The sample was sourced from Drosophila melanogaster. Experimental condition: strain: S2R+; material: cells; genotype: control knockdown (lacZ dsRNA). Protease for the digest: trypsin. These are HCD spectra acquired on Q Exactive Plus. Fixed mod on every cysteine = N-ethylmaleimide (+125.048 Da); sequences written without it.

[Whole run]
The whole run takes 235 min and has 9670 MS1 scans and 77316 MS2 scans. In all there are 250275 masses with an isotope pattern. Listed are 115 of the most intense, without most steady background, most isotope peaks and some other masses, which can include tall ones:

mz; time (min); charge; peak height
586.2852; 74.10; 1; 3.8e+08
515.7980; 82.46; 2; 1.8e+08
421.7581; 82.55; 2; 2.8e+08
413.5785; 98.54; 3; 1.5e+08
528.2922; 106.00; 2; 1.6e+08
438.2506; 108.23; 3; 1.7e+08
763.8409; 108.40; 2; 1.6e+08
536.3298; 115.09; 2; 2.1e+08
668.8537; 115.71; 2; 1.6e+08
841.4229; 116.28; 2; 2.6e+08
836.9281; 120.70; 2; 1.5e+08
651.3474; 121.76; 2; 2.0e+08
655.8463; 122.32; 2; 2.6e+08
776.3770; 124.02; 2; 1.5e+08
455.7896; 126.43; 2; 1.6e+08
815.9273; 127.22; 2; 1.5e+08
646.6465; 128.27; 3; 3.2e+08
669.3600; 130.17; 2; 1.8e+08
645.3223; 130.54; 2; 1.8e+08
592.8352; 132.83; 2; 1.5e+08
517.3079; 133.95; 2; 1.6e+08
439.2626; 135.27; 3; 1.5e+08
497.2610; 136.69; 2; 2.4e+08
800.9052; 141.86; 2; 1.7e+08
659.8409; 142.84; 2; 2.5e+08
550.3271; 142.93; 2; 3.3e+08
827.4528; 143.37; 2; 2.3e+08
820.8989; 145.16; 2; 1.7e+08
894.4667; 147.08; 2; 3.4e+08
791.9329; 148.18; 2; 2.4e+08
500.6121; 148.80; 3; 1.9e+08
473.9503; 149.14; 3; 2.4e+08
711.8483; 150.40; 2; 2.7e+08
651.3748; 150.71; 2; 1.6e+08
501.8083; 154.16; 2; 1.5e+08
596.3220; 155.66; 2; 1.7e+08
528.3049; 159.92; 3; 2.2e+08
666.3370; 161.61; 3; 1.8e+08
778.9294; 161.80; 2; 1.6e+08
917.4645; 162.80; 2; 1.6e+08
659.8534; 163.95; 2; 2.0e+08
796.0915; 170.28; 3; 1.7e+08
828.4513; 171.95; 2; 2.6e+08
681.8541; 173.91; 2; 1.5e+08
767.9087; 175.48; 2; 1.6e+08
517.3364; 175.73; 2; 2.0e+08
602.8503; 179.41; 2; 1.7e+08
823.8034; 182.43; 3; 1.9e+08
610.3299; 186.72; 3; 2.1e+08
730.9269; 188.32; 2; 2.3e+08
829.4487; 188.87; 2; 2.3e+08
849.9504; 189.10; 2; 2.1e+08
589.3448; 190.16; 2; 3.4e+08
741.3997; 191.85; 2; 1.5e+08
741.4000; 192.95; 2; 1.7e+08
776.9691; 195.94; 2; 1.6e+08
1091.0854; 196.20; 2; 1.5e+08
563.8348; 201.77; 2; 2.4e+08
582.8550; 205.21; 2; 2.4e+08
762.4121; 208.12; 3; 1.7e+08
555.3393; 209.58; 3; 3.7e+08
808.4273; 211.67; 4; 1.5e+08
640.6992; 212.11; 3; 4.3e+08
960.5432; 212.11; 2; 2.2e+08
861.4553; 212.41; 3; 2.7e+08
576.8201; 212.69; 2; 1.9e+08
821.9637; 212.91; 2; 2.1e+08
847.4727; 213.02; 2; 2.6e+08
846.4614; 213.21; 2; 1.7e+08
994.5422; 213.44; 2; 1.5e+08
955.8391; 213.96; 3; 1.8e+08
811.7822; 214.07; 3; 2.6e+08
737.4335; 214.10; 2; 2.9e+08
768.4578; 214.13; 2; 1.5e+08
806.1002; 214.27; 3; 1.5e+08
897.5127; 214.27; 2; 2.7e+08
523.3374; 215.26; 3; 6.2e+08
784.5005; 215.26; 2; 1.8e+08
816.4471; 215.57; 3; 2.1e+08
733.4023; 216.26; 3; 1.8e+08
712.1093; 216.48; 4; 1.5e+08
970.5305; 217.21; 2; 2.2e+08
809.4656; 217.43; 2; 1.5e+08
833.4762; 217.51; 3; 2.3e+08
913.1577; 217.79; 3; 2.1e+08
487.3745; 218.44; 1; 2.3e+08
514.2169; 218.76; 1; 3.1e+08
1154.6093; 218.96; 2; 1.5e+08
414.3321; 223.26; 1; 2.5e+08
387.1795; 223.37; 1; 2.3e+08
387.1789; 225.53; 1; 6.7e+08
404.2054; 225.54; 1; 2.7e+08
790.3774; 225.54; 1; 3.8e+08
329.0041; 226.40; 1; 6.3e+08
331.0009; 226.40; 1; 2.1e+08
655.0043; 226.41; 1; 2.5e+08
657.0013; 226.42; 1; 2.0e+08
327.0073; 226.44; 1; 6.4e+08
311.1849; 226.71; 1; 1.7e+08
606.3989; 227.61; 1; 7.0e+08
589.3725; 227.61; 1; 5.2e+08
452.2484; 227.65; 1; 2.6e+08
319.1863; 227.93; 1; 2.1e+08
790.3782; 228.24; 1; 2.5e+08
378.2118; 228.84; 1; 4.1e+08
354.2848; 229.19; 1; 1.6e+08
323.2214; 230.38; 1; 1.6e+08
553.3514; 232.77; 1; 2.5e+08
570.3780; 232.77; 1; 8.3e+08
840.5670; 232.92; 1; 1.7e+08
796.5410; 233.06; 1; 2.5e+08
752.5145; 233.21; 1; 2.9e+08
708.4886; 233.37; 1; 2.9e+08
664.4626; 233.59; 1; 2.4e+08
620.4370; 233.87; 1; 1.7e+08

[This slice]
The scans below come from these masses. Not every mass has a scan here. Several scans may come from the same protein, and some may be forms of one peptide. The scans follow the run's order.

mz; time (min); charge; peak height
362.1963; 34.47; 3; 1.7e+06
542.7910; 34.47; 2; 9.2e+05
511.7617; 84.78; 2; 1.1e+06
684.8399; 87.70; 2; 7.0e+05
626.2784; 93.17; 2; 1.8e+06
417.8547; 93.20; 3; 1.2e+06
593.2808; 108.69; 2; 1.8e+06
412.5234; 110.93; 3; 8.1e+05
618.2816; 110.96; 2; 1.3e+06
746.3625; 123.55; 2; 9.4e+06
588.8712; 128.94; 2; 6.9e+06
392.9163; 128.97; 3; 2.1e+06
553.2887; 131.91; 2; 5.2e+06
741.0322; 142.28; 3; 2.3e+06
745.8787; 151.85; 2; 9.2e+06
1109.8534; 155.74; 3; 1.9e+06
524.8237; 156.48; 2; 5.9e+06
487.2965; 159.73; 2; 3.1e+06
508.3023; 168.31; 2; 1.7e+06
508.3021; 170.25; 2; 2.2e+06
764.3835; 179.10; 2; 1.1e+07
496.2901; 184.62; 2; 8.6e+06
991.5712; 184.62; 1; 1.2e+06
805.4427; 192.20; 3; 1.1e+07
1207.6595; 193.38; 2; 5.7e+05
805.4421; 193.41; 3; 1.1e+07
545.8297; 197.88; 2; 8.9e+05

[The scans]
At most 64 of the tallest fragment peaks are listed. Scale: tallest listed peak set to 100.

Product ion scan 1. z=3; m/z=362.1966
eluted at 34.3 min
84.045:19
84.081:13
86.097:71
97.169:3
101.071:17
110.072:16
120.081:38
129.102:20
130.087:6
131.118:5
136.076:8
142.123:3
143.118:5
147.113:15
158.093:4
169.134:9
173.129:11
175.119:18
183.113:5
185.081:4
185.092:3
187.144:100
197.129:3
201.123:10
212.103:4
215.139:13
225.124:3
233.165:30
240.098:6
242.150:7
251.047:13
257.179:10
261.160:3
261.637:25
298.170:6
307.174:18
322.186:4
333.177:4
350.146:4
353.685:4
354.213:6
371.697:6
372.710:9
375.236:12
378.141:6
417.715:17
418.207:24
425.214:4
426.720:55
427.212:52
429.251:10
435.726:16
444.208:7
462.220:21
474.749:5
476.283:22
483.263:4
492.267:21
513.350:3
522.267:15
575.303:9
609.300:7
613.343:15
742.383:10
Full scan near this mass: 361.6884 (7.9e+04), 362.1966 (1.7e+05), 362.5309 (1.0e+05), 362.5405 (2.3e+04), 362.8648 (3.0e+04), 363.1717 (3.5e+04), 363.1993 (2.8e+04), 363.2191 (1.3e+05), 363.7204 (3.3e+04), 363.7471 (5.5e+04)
Fragment matches:
175.119,y(1)+ +R
375.236,y(3)+ +SI
476.283,y(4)+ +T
613.343,y(5)+ +H
307.174,y(5)++
742.383,y(6)+ +E
371.697,y(6)++
435.726,y(7)++ +Q
492.267,y(8)++ +L
215.139,b(2)+ +TL
609.300,b(5)+ +QEH
158.093,y(1)-NH3+
298.170,y(5)-H2O++
426.720,y(7)-H2O++
427.212,y(7)-NH3++
483.263,y(8)-H2O++
197.129,b(2)-H2O+
187.144,a(2)+
173.129,internal SI-CO
183.113,internal SI-H2O
201.123,internal SI
242.150,internal LQ
84.045,imm. E-H2O
86.097,imm. L/I
101.071,imm. Q
110.072,imm. H
Match: TLQEHTSIR
Confidence: near certain
Other contenders: none in contention
From: Protein mahjong (mahj, Q9W2F2)

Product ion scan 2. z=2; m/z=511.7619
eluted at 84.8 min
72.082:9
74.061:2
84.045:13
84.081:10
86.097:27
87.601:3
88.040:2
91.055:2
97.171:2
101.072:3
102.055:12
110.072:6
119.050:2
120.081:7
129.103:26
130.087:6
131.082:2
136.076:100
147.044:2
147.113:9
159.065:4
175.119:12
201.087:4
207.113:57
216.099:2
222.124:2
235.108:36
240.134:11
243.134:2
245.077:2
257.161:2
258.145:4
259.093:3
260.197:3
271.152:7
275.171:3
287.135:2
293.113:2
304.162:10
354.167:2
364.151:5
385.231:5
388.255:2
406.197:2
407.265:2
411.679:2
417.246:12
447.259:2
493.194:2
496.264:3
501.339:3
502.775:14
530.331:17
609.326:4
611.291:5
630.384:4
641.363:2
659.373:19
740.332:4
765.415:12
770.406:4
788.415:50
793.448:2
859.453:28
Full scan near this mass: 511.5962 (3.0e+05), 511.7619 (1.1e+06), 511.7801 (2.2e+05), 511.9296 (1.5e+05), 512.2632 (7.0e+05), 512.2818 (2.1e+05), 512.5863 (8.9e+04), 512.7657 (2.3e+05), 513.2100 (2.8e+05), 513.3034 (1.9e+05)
Fragment matches:
175.119,y(1)+ +R
304.162,y(2)+ +E
417.246,y(3)+ +I
530.331,y(4)+ +L
659.373,y(5)+ +E
788.415,y(6)+ +E
859.453,y(7)+ +A
235.108,b(2)+ +YA
364.151,b(3)+ +E
493.194,b(4)+ +E
287.135,y(2)-NH3+
641.363,y(5)-H2O+
770.406,y(6)-H2O+
207.113,a(2)+
201.087,internal AE
243.134,internal EL
259.093,internal EE
84.045,imm. E-H2O
86.097,imm. L/I
102.055,imm. E
136.076,imm. Y
Match: YAEELIER
Confidence: near certain
Other contenders: none in contention
From: Protein mahjong (mahj, Q9W2F2)

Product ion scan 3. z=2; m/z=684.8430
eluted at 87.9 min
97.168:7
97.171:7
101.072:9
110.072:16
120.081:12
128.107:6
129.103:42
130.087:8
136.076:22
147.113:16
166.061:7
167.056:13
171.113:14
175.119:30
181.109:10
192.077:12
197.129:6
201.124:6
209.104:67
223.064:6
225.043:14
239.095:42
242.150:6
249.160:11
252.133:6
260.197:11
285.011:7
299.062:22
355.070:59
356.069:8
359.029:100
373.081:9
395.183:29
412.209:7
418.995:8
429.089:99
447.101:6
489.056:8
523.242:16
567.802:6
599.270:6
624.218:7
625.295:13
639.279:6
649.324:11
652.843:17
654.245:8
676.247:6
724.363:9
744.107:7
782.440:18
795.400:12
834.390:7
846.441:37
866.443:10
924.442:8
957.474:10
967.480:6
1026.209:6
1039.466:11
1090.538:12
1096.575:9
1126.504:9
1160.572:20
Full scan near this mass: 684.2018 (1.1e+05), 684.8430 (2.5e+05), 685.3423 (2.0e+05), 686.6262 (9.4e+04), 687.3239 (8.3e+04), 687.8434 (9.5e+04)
Fragment matches:
147.113,y(1)+ +K
846.441,y(7)+
1160.572,y(9)+ +WQ
649.324,y(10)++ +H
209.104,b(2)+ +AH
395.183,b(3)+ +W
523.242,b(4)+ +Q
834.390,b(7)+ +PVD
129.103,y(1)-H2O+
130.087,y(1)-NH3+
782.440,y(7)-CH4SO+
957.474,y(8)-NH3+
1096.575,y(9)-CH4SO+
181.109,a(2)+
652.843,p-CH4SO++
101.072,imm. Q
110.072,imm. H
Match: AHWQPVDQLM(ox)K
Confidence: likely
Other contenders: none in contention
From: Protein mahjong (mahj, Q9W2F2), if the peptide is right

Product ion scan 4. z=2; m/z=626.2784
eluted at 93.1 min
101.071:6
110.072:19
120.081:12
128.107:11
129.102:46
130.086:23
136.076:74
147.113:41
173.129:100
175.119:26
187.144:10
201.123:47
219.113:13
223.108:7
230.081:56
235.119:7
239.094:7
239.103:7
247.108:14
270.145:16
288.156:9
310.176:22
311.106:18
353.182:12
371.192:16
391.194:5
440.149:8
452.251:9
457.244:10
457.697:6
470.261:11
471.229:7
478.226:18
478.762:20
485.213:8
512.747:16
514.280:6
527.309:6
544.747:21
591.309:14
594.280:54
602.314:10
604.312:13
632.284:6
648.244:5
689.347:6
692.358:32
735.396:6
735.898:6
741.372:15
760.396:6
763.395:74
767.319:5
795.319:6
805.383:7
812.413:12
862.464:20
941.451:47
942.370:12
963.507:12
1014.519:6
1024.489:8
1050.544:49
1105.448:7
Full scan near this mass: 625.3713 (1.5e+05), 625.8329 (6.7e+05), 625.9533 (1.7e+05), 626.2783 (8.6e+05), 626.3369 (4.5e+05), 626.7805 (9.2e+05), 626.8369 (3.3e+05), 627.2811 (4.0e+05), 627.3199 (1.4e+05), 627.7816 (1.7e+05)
Fragment matches:
147.113,y(1)+ +K
310.176,y(2)+ +Y
457.244,y(3)+ +F
604.312,y(4)+ +F
741.372,y(5)+ +H
371.192,y(5)++
812.413,y(6)+ +A
941.451,y(7)+ +E
471.229,y(7)++
544.747,y(8)++ +M(ox)
311.106,b(2)+ +YM(ox)
440.149,b(3)+ +E
648.244,b(5)+ +AH
795.319,b(6)+ +F
1105.448,b(8)+ +FY
129.102,y(1)-H2O+
130.086,y(1)-NH3+
1024.489,y(8)-CH4SO+
512.747,y(8)-CH4SO++
247.108,b(2)-CH4SO+
767.319,a(6)+
594.280,p-CH4SO++
485.213,internal EAHF
110.072,imm. H
120.081,imm. F
136.076,imm. Y
Match: YM(ox)EAHFFYK
Confidence: near certain
Other contenders: none in contention
From: Protein mahjong (mahj, Q9W2F2)
Likely also present: SISTVATLSTDR (2+), giving y(1)+ 175.119, b(2)+ 201.123, b(3)+ 288.156, y(3)+ 391.194, y(4)+ 478.226, y(5)+ 591.309, y(6)+ 692.358, y(7)+ 763.395, y(8)+ 862.464, y(9)+ 963.507, y(10)+ 1050.544

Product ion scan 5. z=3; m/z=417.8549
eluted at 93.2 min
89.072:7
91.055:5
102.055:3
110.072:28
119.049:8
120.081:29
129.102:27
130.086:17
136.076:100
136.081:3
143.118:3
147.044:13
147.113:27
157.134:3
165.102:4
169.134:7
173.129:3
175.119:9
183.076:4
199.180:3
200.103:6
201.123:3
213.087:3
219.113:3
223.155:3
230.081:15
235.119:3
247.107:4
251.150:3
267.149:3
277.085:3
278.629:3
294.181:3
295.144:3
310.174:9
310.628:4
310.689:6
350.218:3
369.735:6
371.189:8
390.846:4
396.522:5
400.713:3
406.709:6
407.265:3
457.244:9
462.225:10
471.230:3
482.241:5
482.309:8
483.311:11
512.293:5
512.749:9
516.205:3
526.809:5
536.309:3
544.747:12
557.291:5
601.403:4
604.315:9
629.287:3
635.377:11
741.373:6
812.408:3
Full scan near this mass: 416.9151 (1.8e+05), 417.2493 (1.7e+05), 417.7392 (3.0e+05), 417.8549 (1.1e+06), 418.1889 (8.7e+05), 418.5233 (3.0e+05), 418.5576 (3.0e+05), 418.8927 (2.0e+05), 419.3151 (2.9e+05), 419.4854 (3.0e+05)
Same neutral mass as scan 4, at another charge and at about the same time. Recurring here: scan 4's y(2)+, y(3)+, y(4)+, y(5)+, y(5)++, y(6)+, y(7)++ and y(8)++.
Fragment matches:
147.113,y(1)+ +K
310.174,y(2)+ +Y
457.244,y(3)+ +F
604.315,y(4)+ +F
741.373,y(5)+ +H
371.189,y(5)++
812.408,y(6)+ +A
406.709,y(6)++
471.230,y(7)++ +E
544.747,y(8)++ +M(ox)
129.102,y(1)-H2O+
130.086,y(1)-NH3+
462.225,y(7)-H2O++
512.749,y(8)-CH4SO++
247.107,b(2)-CH4SO+
396.522,p-CH4SO+++
267.149,internal FF-CO
277.085,internal M(ox)E
295.144,internal FF
102.055,imm. E
110.072,imm. H
120.081,imm. F
136.076,imm. Y
Match: YM(ox)EAHFFYK
Confidence: near certain
Other contenders: none in contention
From: Protein mahjong (mahj, Q9W2F2)

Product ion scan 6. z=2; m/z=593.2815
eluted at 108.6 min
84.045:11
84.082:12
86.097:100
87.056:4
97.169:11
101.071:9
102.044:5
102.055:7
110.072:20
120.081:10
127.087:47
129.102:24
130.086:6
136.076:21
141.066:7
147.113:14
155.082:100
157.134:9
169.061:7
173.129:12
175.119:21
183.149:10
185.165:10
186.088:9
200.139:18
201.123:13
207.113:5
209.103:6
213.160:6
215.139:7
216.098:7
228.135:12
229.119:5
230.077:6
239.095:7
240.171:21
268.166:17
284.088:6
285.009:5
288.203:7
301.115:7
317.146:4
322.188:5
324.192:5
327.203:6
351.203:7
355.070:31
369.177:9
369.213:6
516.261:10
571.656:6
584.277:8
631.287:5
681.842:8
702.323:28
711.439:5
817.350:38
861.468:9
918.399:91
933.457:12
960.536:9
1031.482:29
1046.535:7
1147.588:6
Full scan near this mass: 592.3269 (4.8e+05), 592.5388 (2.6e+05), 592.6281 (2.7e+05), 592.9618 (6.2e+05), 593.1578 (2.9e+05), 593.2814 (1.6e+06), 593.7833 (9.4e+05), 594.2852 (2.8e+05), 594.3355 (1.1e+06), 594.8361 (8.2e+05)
Fragment matches:
175.119,y(1)+ +R
288.203,y(2)+ +I
516.261,y(3)+ +C
631.287,y(4)+ +D
702.323,y(5)+ +A
817.350,y(6)+ +D
918.399,y(7)+ +T
1031.482,y(8)+ +I
155.082,b(2)+ +GP
268.166,b(3)+ +I
369.213,b(4)+ +T
351.203,b(4)-H2O+
127.087,a(2)+
240.171,a(3)+
584.277,p-H2O++
215.139,internal IT
86.097,imm. L/I
Match: GPITDADCIR
Confidence: near certain
Other contenders: none in contention
From: Protein mahjong (mahj, Q9W2F2)
Likely also present: ANDLSQTLAEEEEKAK (3+), giving y(1)+ 147.113, b(2)+ 186.088, b(3)+ 301.115, y(8)+ 933.457, y(9)+ 1046.535, y(10)+ 1147.588

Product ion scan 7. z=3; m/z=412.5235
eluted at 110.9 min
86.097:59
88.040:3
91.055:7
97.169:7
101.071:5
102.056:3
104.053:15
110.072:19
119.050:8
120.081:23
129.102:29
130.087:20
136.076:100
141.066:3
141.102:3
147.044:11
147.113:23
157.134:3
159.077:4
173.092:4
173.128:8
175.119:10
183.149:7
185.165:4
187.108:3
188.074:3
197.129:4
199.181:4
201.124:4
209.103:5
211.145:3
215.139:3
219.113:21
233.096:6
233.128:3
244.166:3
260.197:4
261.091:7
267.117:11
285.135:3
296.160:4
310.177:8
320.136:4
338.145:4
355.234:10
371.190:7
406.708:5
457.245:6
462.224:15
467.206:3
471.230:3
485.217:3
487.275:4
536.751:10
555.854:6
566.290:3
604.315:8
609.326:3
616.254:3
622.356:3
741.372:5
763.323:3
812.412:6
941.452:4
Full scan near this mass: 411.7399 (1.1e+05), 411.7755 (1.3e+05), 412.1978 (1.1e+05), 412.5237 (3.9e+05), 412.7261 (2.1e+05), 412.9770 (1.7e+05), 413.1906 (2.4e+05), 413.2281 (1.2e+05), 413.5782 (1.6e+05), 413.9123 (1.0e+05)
Compared with scan 4, the neutral mass is about 15.99 Da lighter. Recurring here: that scan's y(2)+, y(3)+, y(4)+, y(5)+, y(5)++, y(6)+, y(7)+ and y(7)++. Moved by the same mass, divided by the ion's charge: scan 4's y(8)++ to 536.751.
Fragment matches:
147.113,y(1)+ +K
310.177,y(2)+ +Y
457.245,y(3)+ +F
604.315,y(4)+ +F
741.372,y(5)+ +H
371.190,y(5)++
812.412,y(6)+ +A
406.708,y(6)++
941.452,y(7)+ +E
471.230,y(7)++
536.751,y(8)++ +M
129.102,y(1)-H2O+
130.087,y(1)-NH3+
462.224,y(7)-H2O++
267.117,a(2)+
209.103,internal AH
233.096,internal ME-CO
261.091,internal ME
285.135,internal HF
320.136,internal EAH-H2O
338.145,internal EAH
485.217,internal EAHF
102.056,imm. E
104.053,imm. M
110.072,imm. H
120.081,imm. F
136.076,imm. Y
Match: YMEAHFFYK
Confidence: near certain
Other contenders: none in contention
From: Protein mahjong (mahj, Q9W2F2)

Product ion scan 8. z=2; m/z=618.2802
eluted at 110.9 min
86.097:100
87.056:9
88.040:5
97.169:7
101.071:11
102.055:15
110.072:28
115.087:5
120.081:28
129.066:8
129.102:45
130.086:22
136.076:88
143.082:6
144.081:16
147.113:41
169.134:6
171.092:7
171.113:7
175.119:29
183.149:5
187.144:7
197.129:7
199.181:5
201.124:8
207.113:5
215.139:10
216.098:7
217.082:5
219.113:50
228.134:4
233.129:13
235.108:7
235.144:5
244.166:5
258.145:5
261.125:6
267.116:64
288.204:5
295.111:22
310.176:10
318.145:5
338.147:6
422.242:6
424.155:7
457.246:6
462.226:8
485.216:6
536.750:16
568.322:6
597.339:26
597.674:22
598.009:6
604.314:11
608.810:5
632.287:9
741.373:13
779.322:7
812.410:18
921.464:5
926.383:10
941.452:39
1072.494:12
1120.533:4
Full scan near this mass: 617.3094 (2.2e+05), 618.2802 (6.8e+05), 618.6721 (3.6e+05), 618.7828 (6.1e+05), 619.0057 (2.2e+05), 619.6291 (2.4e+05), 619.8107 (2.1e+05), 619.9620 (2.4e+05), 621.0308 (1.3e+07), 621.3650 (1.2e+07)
Same neutral mass as scan 7, at another charge and at about the same time. Shared peaks include scan 7's y(1)+, y(2)+, y(3)+, y(4)+, y(5)+, y(6)+, y(7)+ and y(8)++.
Fragment matches:
147.113,y(1)+ +K
310.176,y(2)+ +Y
457.246,y(3)+ +F
604.314,y(4)+ +F
741.373,y(5)+ +H
812.410,y(6)+ +A
941.452,y(7)+ +E
1072.494,y(8)+ +M
536.750,y(8)++
295.111,b(2)+ +YM
424.155,b(3)+ +E
779.322,b(6)+ +AHF
926.383,b(7)+ +F
129.102,y(1)-H2O+
130.086,y(1)-NH3+
462.226,y(7)-H2O++
267.116,a(2)+
338.147,internal EAH
485.216,internal EAHF
102.055,imm. E
110.072,imm. H
120.081,imm. F
136.076,imm. Y
Match: YMEAHFFYK
Confidence: near certain
Other contenders: none in contention
From: Protein mahjong (mahj, Q9W2F2)

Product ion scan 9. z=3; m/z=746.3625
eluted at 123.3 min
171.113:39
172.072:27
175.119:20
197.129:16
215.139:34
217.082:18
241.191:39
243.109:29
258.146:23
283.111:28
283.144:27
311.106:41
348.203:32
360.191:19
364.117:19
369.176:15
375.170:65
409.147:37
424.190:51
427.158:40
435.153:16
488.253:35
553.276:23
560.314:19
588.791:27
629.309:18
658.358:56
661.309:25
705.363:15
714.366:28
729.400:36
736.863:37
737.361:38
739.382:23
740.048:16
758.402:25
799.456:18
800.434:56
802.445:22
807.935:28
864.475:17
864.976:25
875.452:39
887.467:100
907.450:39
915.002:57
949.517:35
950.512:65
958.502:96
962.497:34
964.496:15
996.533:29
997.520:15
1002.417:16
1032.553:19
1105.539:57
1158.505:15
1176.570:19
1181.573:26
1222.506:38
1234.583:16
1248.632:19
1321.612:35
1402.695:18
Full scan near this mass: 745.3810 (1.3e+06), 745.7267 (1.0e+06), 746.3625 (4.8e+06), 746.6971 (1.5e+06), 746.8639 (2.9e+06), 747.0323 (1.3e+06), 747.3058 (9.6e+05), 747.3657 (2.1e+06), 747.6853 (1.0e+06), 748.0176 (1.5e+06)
Fragment matches: no ion series assigned
Match: not identified

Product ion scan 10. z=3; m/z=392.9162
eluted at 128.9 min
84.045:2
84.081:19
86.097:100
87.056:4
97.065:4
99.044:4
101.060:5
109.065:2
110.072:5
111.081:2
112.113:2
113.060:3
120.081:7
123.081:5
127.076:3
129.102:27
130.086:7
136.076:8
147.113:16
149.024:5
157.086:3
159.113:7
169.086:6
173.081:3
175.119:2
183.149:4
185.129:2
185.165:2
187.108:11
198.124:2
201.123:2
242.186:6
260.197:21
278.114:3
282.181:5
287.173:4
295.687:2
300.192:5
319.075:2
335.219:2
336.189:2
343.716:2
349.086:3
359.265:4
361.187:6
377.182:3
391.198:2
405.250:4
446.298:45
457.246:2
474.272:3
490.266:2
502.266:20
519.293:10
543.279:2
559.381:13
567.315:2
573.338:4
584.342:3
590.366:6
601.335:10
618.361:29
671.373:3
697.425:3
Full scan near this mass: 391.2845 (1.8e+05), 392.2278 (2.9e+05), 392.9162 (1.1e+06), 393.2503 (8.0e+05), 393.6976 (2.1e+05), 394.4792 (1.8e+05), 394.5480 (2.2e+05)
Fragment matches:
147.113,y(1)+ +K
260.197,y(2)+ +L
359.265,y(3)+ +V
446.298,y(4)+ +S
559.381,y(5)+ +I
242.186,b(2)+ +KL
405.250,b(3)+ +Y
519.293,b(4)+ +N
618.361,b(5)+ +V
129.102,y(1)-H2O+
130.086,y(1)-NH3+
502.266,b(4)-NH3+
601.335,b(5)-NH3+
590.366,a(5)+
159.113,internal SV-CO
187.108,internal SV
201.123,internal IS
278.114,internal YN
282.181,internal VIS-H2O
300.192,internal VIS
377.182,internal YNV
391.198,internal LYN
490.266,internal LYNV
84.081,imm. K-NH3
86.097,imm. L/I
87.056,imm. N
136.076,imm. Y
Match: KLYNVISVLK
Confidence: near certain
Other contenders: none in contention
From: Protein mahjong (mahj, Q9W2F2)

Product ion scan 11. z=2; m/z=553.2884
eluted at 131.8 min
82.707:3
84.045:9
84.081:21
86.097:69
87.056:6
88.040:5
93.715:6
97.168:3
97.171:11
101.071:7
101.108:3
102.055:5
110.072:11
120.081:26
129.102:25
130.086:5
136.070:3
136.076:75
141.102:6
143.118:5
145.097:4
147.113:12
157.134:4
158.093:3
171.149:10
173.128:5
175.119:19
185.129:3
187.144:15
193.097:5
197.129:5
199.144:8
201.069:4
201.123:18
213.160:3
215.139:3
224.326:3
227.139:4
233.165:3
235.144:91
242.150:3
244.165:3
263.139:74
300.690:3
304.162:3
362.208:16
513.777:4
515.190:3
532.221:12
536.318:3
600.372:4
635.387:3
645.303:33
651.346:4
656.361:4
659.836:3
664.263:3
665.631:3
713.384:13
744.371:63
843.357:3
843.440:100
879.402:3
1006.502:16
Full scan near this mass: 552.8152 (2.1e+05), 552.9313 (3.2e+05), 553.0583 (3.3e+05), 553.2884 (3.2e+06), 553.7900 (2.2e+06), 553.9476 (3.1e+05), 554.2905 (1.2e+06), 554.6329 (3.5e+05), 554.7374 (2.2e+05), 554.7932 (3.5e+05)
Fragment matches:
175.119,y(1)+ +R
304.162,y(2)+ +E
532.221,y(3)+ +C
645.303,y(4)+ +L
744.371,y(5)+ +V
843.440,y(6)+ +V
1006.502,y(7)+ +Y
263.139,b(2)+ +VY
362.208,b(3)+ +V
158.093,y(1)-NH3+
515.190,y(3)-NH3+
235.144,a(2)+
171.149,internal VV-CO
199.144,internal VV
213.160,internal VL
84.045,imm. E-H2O
86.097,imm. L/I
102.055,imm. E
136.076,imm. Y
Match: VYVVLCER
Confidence: near certain
Other contenders: none in contention
From: Protein mahjong (mahj, Q9W2F2)

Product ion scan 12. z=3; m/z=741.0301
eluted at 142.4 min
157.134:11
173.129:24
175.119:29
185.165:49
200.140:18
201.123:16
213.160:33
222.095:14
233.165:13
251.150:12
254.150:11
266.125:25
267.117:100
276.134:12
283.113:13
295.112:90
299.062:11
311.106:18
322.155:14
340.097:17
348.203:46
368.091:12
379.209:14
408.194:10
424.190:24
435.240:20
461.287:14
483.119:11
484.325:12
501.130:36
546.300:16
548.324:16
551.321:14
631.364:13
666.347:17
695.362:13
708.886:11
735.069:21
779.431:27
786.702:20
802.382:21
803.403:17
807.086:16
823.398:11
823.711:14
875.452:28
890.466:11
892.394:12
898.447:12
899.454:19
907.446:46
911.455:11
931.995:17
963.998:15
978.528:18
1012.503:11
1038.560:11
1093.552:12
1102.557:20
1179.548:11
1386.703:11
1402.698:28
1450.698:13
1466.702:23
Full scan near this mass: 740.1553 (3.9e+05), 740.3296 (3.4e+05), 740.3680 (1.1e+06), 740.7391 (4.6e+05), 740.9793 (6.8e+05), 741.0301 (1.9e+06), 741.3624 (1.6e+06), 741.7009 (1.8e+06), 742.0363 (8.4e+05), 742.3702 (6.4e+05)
Fragment matches:
175.119,y(1)+ +R
322.155,y(2)+ +M(ox)
435.240,y(3)+ +I
548.324,y(4)+ +L
695.362,y(5)+ +M(ox)
1466.702,y(13)+
802.382,y(14)++ +H
907.446,y(16)++ +PL
963.998,y(17)++ +I
295.112,b(2)+ +MY
408.194,b(3)+ +I
484.325,y(4)-CH4SO+
631.364,y(5)-CH4SO+
1179.548,y(10)-H2O+
1402.698,y(13)-CH4SO+
875.452,y(16)-CH4SO++
898.447,y(16)-H2O++
931.995,y(17)-CH4SO++
267.117,a(2)+
348.203,internal PLH
461.287,internal IPLH
Match: MYIPLHPATADTSQM(ox)LIM(ox)R
Confidence: near certain
Other contenders: none in contention
From: Protein mahjong (mahj, Q9W2F2)

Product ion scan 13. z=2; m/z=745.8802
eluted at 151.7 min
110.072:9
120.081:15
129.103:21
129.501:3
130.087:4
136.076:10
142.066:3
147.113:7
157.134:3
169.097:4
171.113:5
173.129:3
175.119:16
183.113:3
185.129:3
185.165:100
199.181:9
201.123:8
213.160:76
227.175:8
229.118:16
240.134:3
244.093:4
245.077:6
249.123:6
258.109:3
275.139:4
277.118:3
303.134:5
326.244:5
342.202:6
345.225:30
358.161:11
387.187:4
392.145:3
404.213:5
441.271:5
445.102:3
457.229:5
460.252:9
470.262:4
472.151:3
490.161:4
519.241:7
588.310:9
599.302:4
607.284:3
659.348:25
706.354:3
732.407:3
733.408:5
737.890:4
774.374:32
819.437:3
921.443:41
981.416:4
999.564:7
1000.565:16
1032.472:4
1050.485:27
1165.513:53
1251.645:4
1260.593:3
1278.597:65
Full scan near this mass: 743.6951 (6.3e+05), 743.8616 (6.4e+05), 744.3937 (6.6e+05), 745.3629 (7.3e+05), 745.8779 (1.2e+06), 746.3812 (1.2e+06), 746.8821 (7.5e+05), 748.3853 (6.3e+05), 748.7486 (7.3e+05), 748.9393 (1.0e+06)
Fragment matches:
175.119,y(1)+ +R
345.225,y(3)+ +GL
460.252,y(4)+ +D
588.310,y(5)+ +Q
659.348,y(6)+ +A
774.374,y(7)+ +D
921.443,y(8)+ +F
1050.485,y(9)+ +E
1165.513,y(10)+ +D
1278.597,y(11)+ +L
213.160,b(2)+ +VI
326.244,b(3)+ +L
441.271,b(4)+ +D
1032.472,y(9)-H2O+
1260.593,y(11)-H2O+
185.165,a(2)+
171.113,internal GL
199.181,internal IL-CO
201.123,internal LD-CO
227.175,internal IL
229.118,internal LD
244.093,internal QD
245.077,internal DE
249.123,internal EF-CO
277.118,internal EF
342.202,internal ILD
358.161,internal LDE
392.145,internal DEF
120.081,imm. F
Match: VILDEFDAQDGLR
Confidence: near certain
Other contenders: none in contention
From: Protein mahjong (mahj, Q9W2F2)

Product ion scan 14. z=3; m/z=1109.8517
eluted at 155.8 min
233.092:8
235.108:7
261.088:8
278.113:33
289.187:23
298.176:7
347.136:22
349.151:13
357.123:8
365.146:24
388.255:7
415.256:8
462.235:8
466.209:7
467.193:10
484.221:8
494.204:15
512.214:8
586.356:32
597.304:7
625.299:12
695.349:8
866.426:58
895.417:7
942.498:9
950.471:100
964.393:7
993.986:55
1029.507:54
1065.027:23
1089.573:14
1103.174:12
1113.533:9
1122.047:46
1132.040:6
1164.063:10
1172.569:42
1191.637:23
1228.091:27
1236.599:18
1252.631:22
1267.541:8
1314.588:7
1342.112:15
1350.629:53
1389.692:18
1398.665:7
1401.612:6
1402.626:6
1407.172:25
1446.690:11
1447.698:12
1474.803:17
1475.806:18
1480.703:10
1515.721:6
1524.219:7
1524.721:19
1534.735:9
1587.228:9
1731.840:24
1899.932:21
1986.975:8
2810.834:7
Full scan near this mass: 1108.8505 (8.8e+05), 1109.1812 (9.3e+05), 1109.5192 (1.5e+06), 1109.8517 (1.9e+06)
Fragment matches:
289.187,y(3)+ +AAK
388.255,y(4)+ +V
586.356,y(6)+ +PT
942.498,y(9)+ +NQN
1089.573,y(10)+ +F
1252.631,y(11)+ +Y
1389.692,y(12)+ +H
695.349,y(12)++
1731.840,y(16)+
866.426,y(16)++
1899.932,y(18)+ +PA
950.471,y(18)++
1986.975,y(19)+ +S
993.986,y(19)++
1029.507,y(20)++ +A
1065.027,y(21)++ +A
1122.047,y(22)++ +N
1172.569,y(23)++ +T
1236.599,y(24)++ +Q
1350.629,y(25)++ +C
1407.172,y(26)++ +L
1480.703,y(27)++ +F
1524.219,y(28)++ +S
278.113,b(2)+ +YN
365.146,b(3)+ +S
512.214,b(4)+ +F
625.299,b(5)+ +L
1267.541,b(10)+
1113.533,y(22)-NH3++
1164.063,y(23)-NH3++
1228.091,y(24)-NH3++
1342.112,y(25)-NH3++
1398.665,y(26)-NH3++
261.088,b(2)-NH3+
347.136,b(3)-H2O+
494.204,b(4)-H2O+
964.393,b(7)-NH3+
484.221,a(4)+
597.304,a(5)+
1103.174,p-NH3+++
235.108,internal SF
298.176,internal PTV
349.151,internal NSF
357.123,internal CQ
462.235,internal NSFL
1524.721,y(28)++ isotope
Match: YNSFLCQTNAASPAPSSAHYFNQNPTVAAK isolated at M+3
Confidence: near certain
Other contenders: none in contention
From: Protein mahjong (mahj, Q9W2F2)

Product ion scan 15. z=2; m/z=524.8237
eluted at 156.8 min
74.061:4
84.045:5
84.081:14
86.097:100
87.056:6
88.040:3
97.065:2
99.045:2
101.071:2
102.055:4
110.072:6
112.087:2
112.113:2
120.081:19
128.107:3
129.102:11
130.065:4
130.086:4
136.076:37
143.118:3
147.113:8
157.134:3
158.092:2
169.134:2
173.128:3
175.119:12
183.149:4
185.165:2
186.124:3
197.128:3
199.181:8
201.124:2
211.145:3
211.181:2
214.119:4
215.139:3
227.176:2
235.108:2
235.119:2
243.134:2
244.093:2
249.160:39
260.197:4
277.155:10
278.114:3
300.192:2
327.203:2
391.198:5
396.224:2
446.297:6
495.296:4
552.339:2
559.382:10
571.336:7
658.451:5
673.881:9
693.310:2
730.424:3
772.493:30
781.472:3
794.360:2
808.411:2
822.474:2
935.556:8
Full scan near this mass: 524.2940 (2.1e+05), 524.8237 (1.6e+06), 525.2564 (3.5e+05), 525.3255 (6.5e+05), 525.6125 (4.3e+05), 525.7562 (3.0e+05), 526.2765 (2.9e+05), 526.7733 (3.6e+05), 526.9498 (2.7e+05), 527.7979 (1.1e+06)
Against scan 10, the neutral mass is about 128.09 Da lighter. Shared peaks include scan 10's y(1)+, y(2)+, y(4)+ and y(5)+. Shifted by that mass: that scan's b(3)+ to 277.155 (b(2)+ here), b(4)+ to 391.198 (b(3)+ here).
Fragment matches:
147.113,y(1)+ +K
260.197,y(2)+ +L
446.297,y(4)+ +SV
559.382,y(5)+ +I
658.451,y(6)+ +V
772.493,y(7)+ +N
935.556,y(8)+ +Y
277.155,b(2)+ +LY
391.198,b(3)+ +N
129.102,y(1)-H2O+
130.086,y(1)-NH3+
215.139,y(4)-NH3++
249.160,a(2)+
173.128,internal IS-CO
186.124,internal NV-CO
201.124,internal IS
214.119,internal NV
278.114,internal YN
300.192,internal VIS
327.203,internal NVI
84.081,imm. K-NH3
86.097,imm. L/I
87.056,imm. N
136.076,imm. Y
Match: LYNVISVLK
Confidence: near certain
Other contenders: none in contention
From: Protein mahjong (mahj, Q9W2F2)

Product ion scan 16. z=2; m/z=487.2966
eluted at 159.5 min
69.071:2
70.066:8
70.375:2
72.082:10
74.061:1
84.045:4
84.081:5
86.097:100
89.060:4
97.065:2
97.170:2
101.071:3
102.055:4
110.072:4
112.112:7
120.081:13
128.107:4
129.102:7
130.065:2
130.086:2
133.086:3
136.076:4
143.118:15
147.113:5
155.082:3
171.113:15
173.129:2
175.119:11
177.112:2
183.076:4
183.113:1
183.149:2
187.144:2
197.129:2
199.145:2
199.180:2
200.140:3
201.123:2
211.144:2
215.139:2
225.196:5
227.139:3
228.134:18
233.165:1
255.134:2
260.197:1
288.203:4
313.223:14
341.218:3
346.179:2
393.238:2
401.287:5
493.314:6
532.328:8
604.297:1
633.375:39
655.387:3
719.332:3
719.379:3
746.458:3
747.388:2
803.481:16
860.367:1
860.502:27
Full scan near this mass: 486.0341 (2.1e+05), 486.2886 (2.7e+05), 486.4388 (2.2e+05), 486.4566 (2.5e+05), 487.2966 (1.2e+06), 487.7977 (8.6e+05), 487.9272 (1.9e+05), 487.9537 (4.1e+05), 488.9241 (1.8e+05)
Fragment matches:
175.119,y(1)+ +R
288.203,y(2)+ +L
401.287,y(3)+ +L
532.328,y(4)+ +M
633.375,y(5)+ +T
746.458,y(6)+ +I
803.481,y(7)+ +G
860.502,y(8)+ +G
171.113,b(2)+ +LG
228.134,b(3)+ +G
341.218,b(4)+ +I
393.238,y(7)-H2O++
143.118,a(2)+
200.140,a(3)+
313.223,a(4)+
187.144,internal IT-CO
197.129,internal IT-H2O
215.139,internal IT
346.179,internal ITM
74.061,imm. T
86.097,imm. L/I
Match: LGGITMLLR
Confidence: near certain
Other contenders: none in contention
From: Protein mahjong (mahj, Q9W2F2)

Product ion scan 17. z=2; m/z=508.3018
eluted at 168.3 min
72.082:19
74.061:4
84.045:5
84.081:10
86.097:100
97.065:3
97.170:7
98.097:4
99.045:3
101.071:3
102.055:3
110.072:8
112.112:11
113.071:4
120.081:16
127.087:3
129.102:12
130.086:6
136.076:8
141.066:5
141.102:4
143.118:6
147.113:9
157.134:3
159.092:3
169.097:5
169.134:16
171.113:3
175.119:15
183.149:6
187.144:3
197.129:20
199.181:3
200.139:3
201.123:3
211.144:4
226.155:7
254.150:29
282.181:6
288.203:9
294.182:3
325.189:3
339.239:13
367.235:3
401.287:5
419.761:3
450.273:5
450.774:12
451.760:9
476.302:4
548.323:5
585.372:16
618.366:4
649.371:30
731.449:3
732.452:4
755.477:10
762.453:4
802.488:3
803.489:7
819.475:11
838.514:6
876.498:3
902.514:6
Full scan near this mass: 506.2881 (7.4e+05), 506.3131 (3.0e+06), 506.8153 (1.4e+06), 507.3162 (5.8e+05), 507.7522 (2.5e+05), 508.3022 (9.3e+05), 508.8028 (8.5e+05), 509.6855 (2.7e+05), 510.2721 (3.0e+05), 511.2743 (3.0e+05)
Relative to scan 16, this peptide measures about 42.01 Da heavier. Shared peaks include scan 16's y(1)+, y(2)+ and y(3)+.
Fragment matches:
175.119,y(1)+ +R
288.203,y(2)+ +L
401.287,y(3)+ +L
548.323,y(4)+ +M(ox)
649.371,y(5)+ +T
325.189,y(5)++
762.453,y(6)+ +I
819.475,y(7)+ +G
876.498,y(8)+ +G
197.129,b(2)+ +(+26)-LG
254.150,b(3)+ +G
367.235,b(4)+ +I
585.372,y(5)-CH4SO+
755.477,y(7)-CH4SO+
450.273,b(5)-H2O+
112.112,a(1)+
169.134,a(2)+
226.155,a(3)+
339.239,a(4)+
476.302,p-CH4SO++
143.118,internal GI-CO
171.113,internal GI
74.061,imm. T
86.097,imm. L/I
Match: (+26)-LGGITM(ox)LLR
Confidence: likely
Other contenders: none in contention
From: Protein mahjong (mahj, Q9W2F2), if the peptide is right

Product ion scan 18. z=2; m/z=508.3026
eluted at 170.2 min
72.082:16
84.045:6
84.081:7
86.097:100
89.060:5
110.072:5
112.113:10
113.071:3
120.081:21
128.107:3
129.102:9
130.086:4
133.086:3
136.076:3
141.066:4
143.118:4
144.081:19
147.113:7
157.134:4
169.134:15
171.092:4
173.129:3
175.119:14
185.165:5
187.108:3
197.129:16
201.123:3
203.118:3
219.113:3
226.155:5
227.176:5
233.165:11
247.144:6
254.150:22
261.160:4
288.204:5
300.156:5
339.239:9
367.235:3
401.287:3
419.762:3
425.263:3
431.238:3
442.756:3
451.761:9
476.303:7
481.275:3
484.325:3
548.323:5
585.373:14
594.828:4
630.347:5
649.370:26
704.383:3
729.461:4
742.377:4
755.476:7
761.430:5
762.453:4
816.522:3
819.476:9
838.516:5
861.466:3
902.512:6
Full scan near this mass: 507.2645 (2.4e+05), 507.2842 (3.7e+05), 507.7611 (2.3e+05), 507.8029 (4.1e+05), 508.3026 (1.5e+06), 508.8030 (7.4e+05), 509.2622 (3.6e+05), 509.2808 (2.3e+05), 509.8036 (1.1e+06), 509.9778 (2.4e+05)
Fragment matches: no ion series assigned
Match: none found

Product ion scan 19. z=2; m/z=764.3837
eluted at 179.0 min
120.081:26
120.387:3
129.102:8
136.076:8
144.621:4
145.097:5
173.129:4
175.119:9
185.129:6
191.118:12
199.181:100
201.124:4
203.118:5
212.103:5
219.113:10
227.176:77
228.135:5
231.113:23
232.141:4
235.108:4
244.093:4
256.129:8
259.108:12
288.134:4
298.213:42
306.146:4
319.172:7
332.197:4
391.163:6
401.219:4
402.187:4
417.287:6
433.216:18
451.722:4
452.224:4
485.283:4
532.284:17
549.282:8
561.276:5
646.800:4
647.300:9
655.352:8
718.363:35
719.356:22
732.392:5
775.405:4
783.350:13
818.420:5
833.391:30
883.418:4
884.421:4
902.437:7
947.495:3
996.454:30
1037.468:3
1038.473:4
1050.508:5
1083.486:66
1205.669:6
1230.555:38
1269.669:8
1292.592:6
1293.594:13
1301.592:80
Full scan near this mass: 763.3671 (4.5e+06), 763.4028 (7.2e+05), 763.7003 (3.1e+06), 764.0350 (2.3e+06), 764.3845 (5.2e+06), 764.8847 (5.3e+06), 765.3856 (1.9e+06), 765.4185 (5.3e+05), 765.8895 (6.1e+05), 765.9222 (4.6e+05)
Fragment matches:
175.119,y(1)+ +R
232.141,y(2)+ +G
319.172,y(3)+ +S
433.216,y(4)+ +N
532.284,y(5)+ +V
718.363,y(6)+ +W
833.391,y(7)+ +D
996.454,y(8)+ +Y
1083.486,y(9)+ +S
1230.555,y(10)+ +F
1301.592,y(11)+ +A
227.176,b(2)+ +II
298.213,b(3)+ +A
199.181,a(2)+
185.129,internal IA
191.118,internal AF-CO
219.113,internal AF
235.108,internal FS
288.134,internal AFS-H2O
306.146,internal AFS
332.197,internal IAF
120.081,imm. F
136.076,imm. Y
Match: IIAFSYDWVNSGR
Confidence: near certain
Other contenders: none in contention
From: Protein mahjong (mahj, Q9W2F2)

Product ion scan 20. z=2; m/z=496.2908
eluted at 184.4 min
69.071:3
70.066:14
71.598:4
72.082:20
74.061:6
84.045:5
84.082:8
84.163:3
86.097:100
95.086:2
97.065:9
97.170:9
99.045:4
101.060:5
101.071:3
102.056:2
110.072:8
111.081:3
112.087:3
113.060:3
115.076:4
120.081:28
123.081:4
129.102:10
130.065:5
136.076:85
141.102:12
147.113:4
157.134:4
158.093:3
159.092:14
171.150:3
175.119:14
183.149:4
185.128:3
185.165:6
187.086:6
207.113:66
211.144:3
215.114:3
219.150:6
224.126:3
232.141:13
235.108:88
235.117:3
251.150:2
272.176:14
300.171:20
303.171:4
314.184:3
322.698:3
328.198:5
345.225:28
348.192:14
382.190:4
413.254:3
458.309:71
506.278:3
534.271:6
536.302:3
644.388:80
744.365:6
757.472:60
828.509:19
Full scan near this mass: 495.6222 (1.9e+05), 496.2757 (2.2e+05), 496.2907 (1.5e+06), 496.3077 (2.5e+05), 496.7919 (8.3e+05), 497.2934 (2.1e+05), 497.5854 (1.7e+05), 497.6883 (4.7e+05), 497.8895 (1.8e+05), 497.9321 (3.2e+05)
Fragment matches:
175.119,y(1)+ +R
232.141,y(2)+ +G
345.225,y(3)+ +L
458.309,y(4)+ +I
644.388,y(5)+ +W
322.698,y(5)++
757.472,y(6)+ +L
828.509,y(7)+ +A
235.108,b(2)+ +YA
348.192,b(3)+ +L
534.271,b(4)+ +W
158.093,y(1)-NH3+
215.114,y(2)-NH3+
328.198,y(3)-NH3+
314.184,y(5)-NH3++
207.113,a(2)+
506.278,a(4)+
157.134,internal AL-CO
185.128,internal AL
272.176,internal LW-CO
300.171,internal LW
413.254,internal LWI
86.097,imm. L/I
112.087,imm. R-NH3
136.076,imm. Y
159.092,imm. W
Match: YALWILGR
Confidence: near certain
Other contenders: none in contention
From: Protein mahjong (mahj, Q9W2F2)

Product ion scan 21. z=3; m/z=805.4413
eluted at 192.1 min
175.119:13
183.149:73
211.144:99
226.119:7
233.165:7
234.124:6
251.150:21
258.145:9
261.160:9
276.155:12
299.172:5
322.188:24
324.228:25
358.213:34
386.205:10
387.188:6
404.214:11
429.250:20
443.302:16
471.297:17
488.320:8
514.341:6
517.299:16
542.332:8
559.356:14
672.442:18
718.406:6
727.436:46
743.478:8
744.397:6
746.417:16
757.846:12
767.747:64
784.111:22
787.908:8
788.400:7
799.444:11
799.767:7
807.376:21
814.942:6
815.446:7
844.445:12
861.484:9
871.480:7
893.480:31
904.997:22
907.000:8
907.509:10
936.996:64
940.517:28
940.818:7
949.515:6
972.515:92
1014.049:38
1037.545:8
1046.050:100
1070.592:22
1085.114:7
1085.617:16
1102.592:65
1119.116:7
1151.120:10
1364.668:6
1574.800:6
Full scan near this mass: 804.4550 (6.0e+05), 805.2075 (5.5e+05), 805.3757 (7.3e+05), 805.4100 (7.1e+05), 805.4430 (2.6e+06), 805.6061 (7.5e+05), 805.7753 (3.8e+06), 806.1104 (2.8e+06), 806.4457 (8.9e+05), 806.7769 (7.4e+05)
Fragment matches:
276.155,y(2)+ +EK
404.214,y(3)+ +Q
517.299,y(4)+ +L
727.436,y(6)+ +PI
744.397,y(12)++
893.480,y(15)++ +GQL
936.996,y(16)++ +S
972.515,y(17)++ +A
1046.050,y(18)++ +F
1102.592,y(19)++ +L
1151.120,y(20)++ +P
767.747,y(20)+++
211.144,b(2)+ +LP
324.228,b(3)+ +L
471.297,b(4)+ +F
542.332,b(5)+ +A
844.445,b(15)++
949.515,b(17)++ +PI
258.145,y(2)-H2O+
386.205,y(3)-H2O+
387.188,y(3)-NH3+
861.484,y(15)-CH4SO++
904.997,y(16)-CH4SO++
1014.049,y(18)-CH4SO++
1037.545,y(18)-NH3++
1070.592,y(19)-CH4SO++
1119.116,y(20)-CH4SO++
940.517,b(17)-H2O++
183.149,a(2)+
443.302,a(4)+
514.341,a(5)+
784.111,p-CH4SO+++
799.444,p-H2O+++
799.767,p-NH3+++
233.165,internal LF-CO
261.160,internal LF
299.172,internal GQL
358.213,internal PLF
429.250,internal PLFA
Match: LPLFASGQLQTLM(ox)RDPILQEK
Confidence: near certain
Other contenders: none in contention
From: Protein mahjong (mahj, Q9W2F2)

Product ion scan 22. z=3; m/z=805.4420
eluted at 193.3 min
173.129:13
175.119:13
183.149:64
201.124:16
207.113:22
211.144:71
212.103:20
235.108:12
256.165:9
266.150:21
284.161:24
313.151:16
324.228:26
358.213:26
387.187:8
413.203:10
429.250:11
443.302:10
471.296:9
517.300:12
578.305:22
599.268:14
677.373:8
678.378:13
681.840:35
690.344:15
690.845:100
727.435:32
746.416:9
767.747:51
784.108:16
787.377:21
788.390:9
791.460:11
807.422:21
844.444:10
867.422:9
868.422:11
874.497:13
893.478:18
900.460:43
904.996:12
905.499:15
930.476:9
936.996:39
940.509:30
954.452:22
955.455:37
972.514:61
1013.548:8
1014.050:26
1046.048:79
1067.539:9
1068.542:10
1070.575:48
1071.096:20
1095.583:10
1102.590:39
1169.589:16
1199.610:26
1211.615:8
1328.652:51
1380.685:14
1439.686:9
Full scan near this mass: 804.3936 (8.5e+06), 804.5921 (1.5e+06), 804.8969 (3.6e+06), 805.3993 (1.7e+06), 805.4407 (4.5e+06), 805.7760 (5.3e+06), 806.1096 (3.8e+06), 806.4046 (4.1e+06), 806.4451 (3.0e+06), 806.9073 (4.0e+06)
The same precursor as scan 21. Shared peaks include that scan's y(4)+, y(6)+, y(15)++, y(16)++, y(17)++, y(18)++, y(19)++ and y(20)+++.
Fragment matches:
517.300,y(4)+
727.435,y(6)+ +PI
893.478,y(15)++
936.996,y(16)++ +S
972.514,y(17)++ +A
1046.048,y(18)++ +F
1102.590,y(19)++ +L
767.747,y(20)+++ +P
211.144,b(2)+ +LP
324.228,b(3)+ +L
471.296,b(4)+ +F
844.444,b(15)++
387.187,y(3)-NH3+
904.996,y(16)-CH4SO++
1014.050,y(18)-CH4SO++
940.509,b(17)-H2O++
183.149,a(2)+
443.302,a(4)+
784.108,p-CH4SO+++
358.213,internal PLF
429.250,internal PLFA
905.499,y(16)-CH4SO++ isotope
Match: LPLFASGQLQTLM(ox)RDPILQEK
Confidence: very likely
Other contenders: none in contention
From: Protein mahjong (mahj, Q9W2F2)

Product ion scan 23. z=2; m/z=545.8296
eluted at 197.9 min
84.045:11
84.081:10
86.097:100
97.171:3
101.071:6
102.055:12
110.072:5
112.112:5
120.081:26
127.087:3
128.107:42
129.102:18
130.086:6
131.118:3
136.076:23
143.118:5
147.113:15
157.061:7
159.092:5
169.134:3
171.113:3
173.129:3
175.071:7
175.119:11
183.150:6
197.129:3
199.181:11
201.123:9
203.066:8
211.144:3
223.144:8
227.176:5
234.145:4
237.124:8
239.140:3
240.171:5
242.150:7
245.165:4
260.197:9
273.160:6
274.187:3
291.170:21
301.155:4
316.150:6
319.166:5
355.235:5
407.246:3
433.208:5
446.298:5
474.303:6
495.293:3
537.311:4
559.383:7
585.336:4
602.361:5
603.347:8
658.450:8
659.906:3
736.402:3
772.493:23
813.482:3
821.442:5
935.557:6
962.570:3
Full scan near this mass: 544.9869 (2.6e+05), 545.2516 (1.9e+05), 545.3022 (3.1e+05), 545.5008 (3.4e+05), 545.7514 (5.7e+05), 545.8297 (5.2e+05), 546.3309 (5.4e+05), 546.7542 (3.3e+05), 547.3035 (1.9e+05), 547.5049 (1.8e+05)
Relative to scan 15, the neutral mass is about 42.01 Da heavier. The peaks in common include scan 15's y(1)+, y(2)+, y(4)+, y(5)+, y(6)+, y(7)+ and y(8)+. Moved by the same mass: scan 15's b(2)+ to 319.166, b(3)+ to 433.208.
Fragment matches:
147.113,y(1)+ +K
260.197,y(2)+ +L
446.298,y(4)+ +SV
559.383,y(5)+ +I
658.450,y(6)+ +V
772.493,y(7)+ +N
935.557,y(8)+ +Y
319.166,b(2)+ +(ac)-LY
433.208,b(3)+ +N
129.102,y(1)-H2O+
130.086,y(1)-NH3+
301.155,b(2)-H2O+
128.107,a(1)+
291.170,a(2)+
537.311,p-NH3++
173.129,internal IS-CO
201.123,internal IS
84.081,imm. K-NH3
86.097,imm. L/I
136.076,imm. Y
Match: (ac)-LYNVISVLK
Confidence: very likely
Other contenders: none in contention
From: Protein mahjong (mahj, Q9W2F2)

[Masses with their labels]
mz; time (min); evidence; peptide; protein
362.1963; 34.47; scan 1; TLQEHTSIR; mahj
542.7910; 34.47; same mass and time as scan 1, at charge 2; TLQEHTSIR; mahj
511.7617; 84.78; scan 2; YAEELIER; mahj
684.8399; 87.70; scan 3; AHWQPVDQLM(ox)K (uncertain); mahj, if the peptide is right
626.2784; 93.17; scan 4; YM(ox)EAHFFYK; mahj
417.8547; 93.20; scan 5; YM(ox)EAHFFYK; mahj
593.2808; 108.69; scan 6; GPITDADCIR; mahj
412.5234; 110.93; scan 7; YMEAHFFYK; mahj
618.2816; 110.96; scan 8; YMEAHFFYK; mahj
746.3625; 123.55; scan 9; not assigned; -
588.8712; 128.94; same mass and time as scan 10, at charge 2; KLYNVISVLK; mahj
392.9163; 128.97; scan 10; KLYNVISVLK; mahj
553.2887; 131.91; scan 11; VYVVLCER; mahj
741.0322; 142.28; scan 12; MYIPLHPATADTSQM(ox)LIM(ox)R; mahj
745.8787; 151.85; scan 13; VILDEFDAQDGLR; mahj
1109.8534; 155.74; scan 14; YNSFLCQTNAASPAPSSAHYFNQNPTVAAK isolated at M+3; mahj
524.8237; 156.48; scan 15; LYNVISVLK; mahj
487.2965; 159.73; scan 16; LGGITMLLR; mahj
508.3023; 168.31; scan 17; (+26)-LGGITM(ox)LLR (uncertain); mahj, if the peptide is right
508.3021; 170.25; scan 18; not assigned; -
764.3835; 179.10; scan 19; IIAFSYDWVNSGR; mahj
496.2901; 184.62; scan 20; YALWILGR; mahj
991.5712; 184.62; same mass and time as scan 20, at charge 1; YALWILGR; mahj
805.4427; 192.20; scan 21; LPLFASGQLQTLM(ox)RDPILQEK; mahj
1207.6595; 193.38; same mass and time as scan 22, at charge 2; LPLFASGQLQTLM(ox)RDPILQEK; mahj
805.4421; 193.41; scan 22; LPLFASGQLQTLM(ox)RDPILQEK; mahj
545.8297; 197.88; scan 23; (ac)-LYNVISVLK; mahj

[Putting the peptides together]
- Scans 1, 2, 4, 5, 6, 7, 8, 10, 11, 12, 13, 14, 15, 16, 19, 20, 21, 22 and 23: 14 peptides of Protein mahjong (mahj, Q9W2F2). These scans cover residues 376-394, 506-513, 534-556, 593-631, 643-651, 663-684, 704-711, 781-788, 810-819 and 842-862 of its 1544 residues. Scans 3 and 17 may belong here too.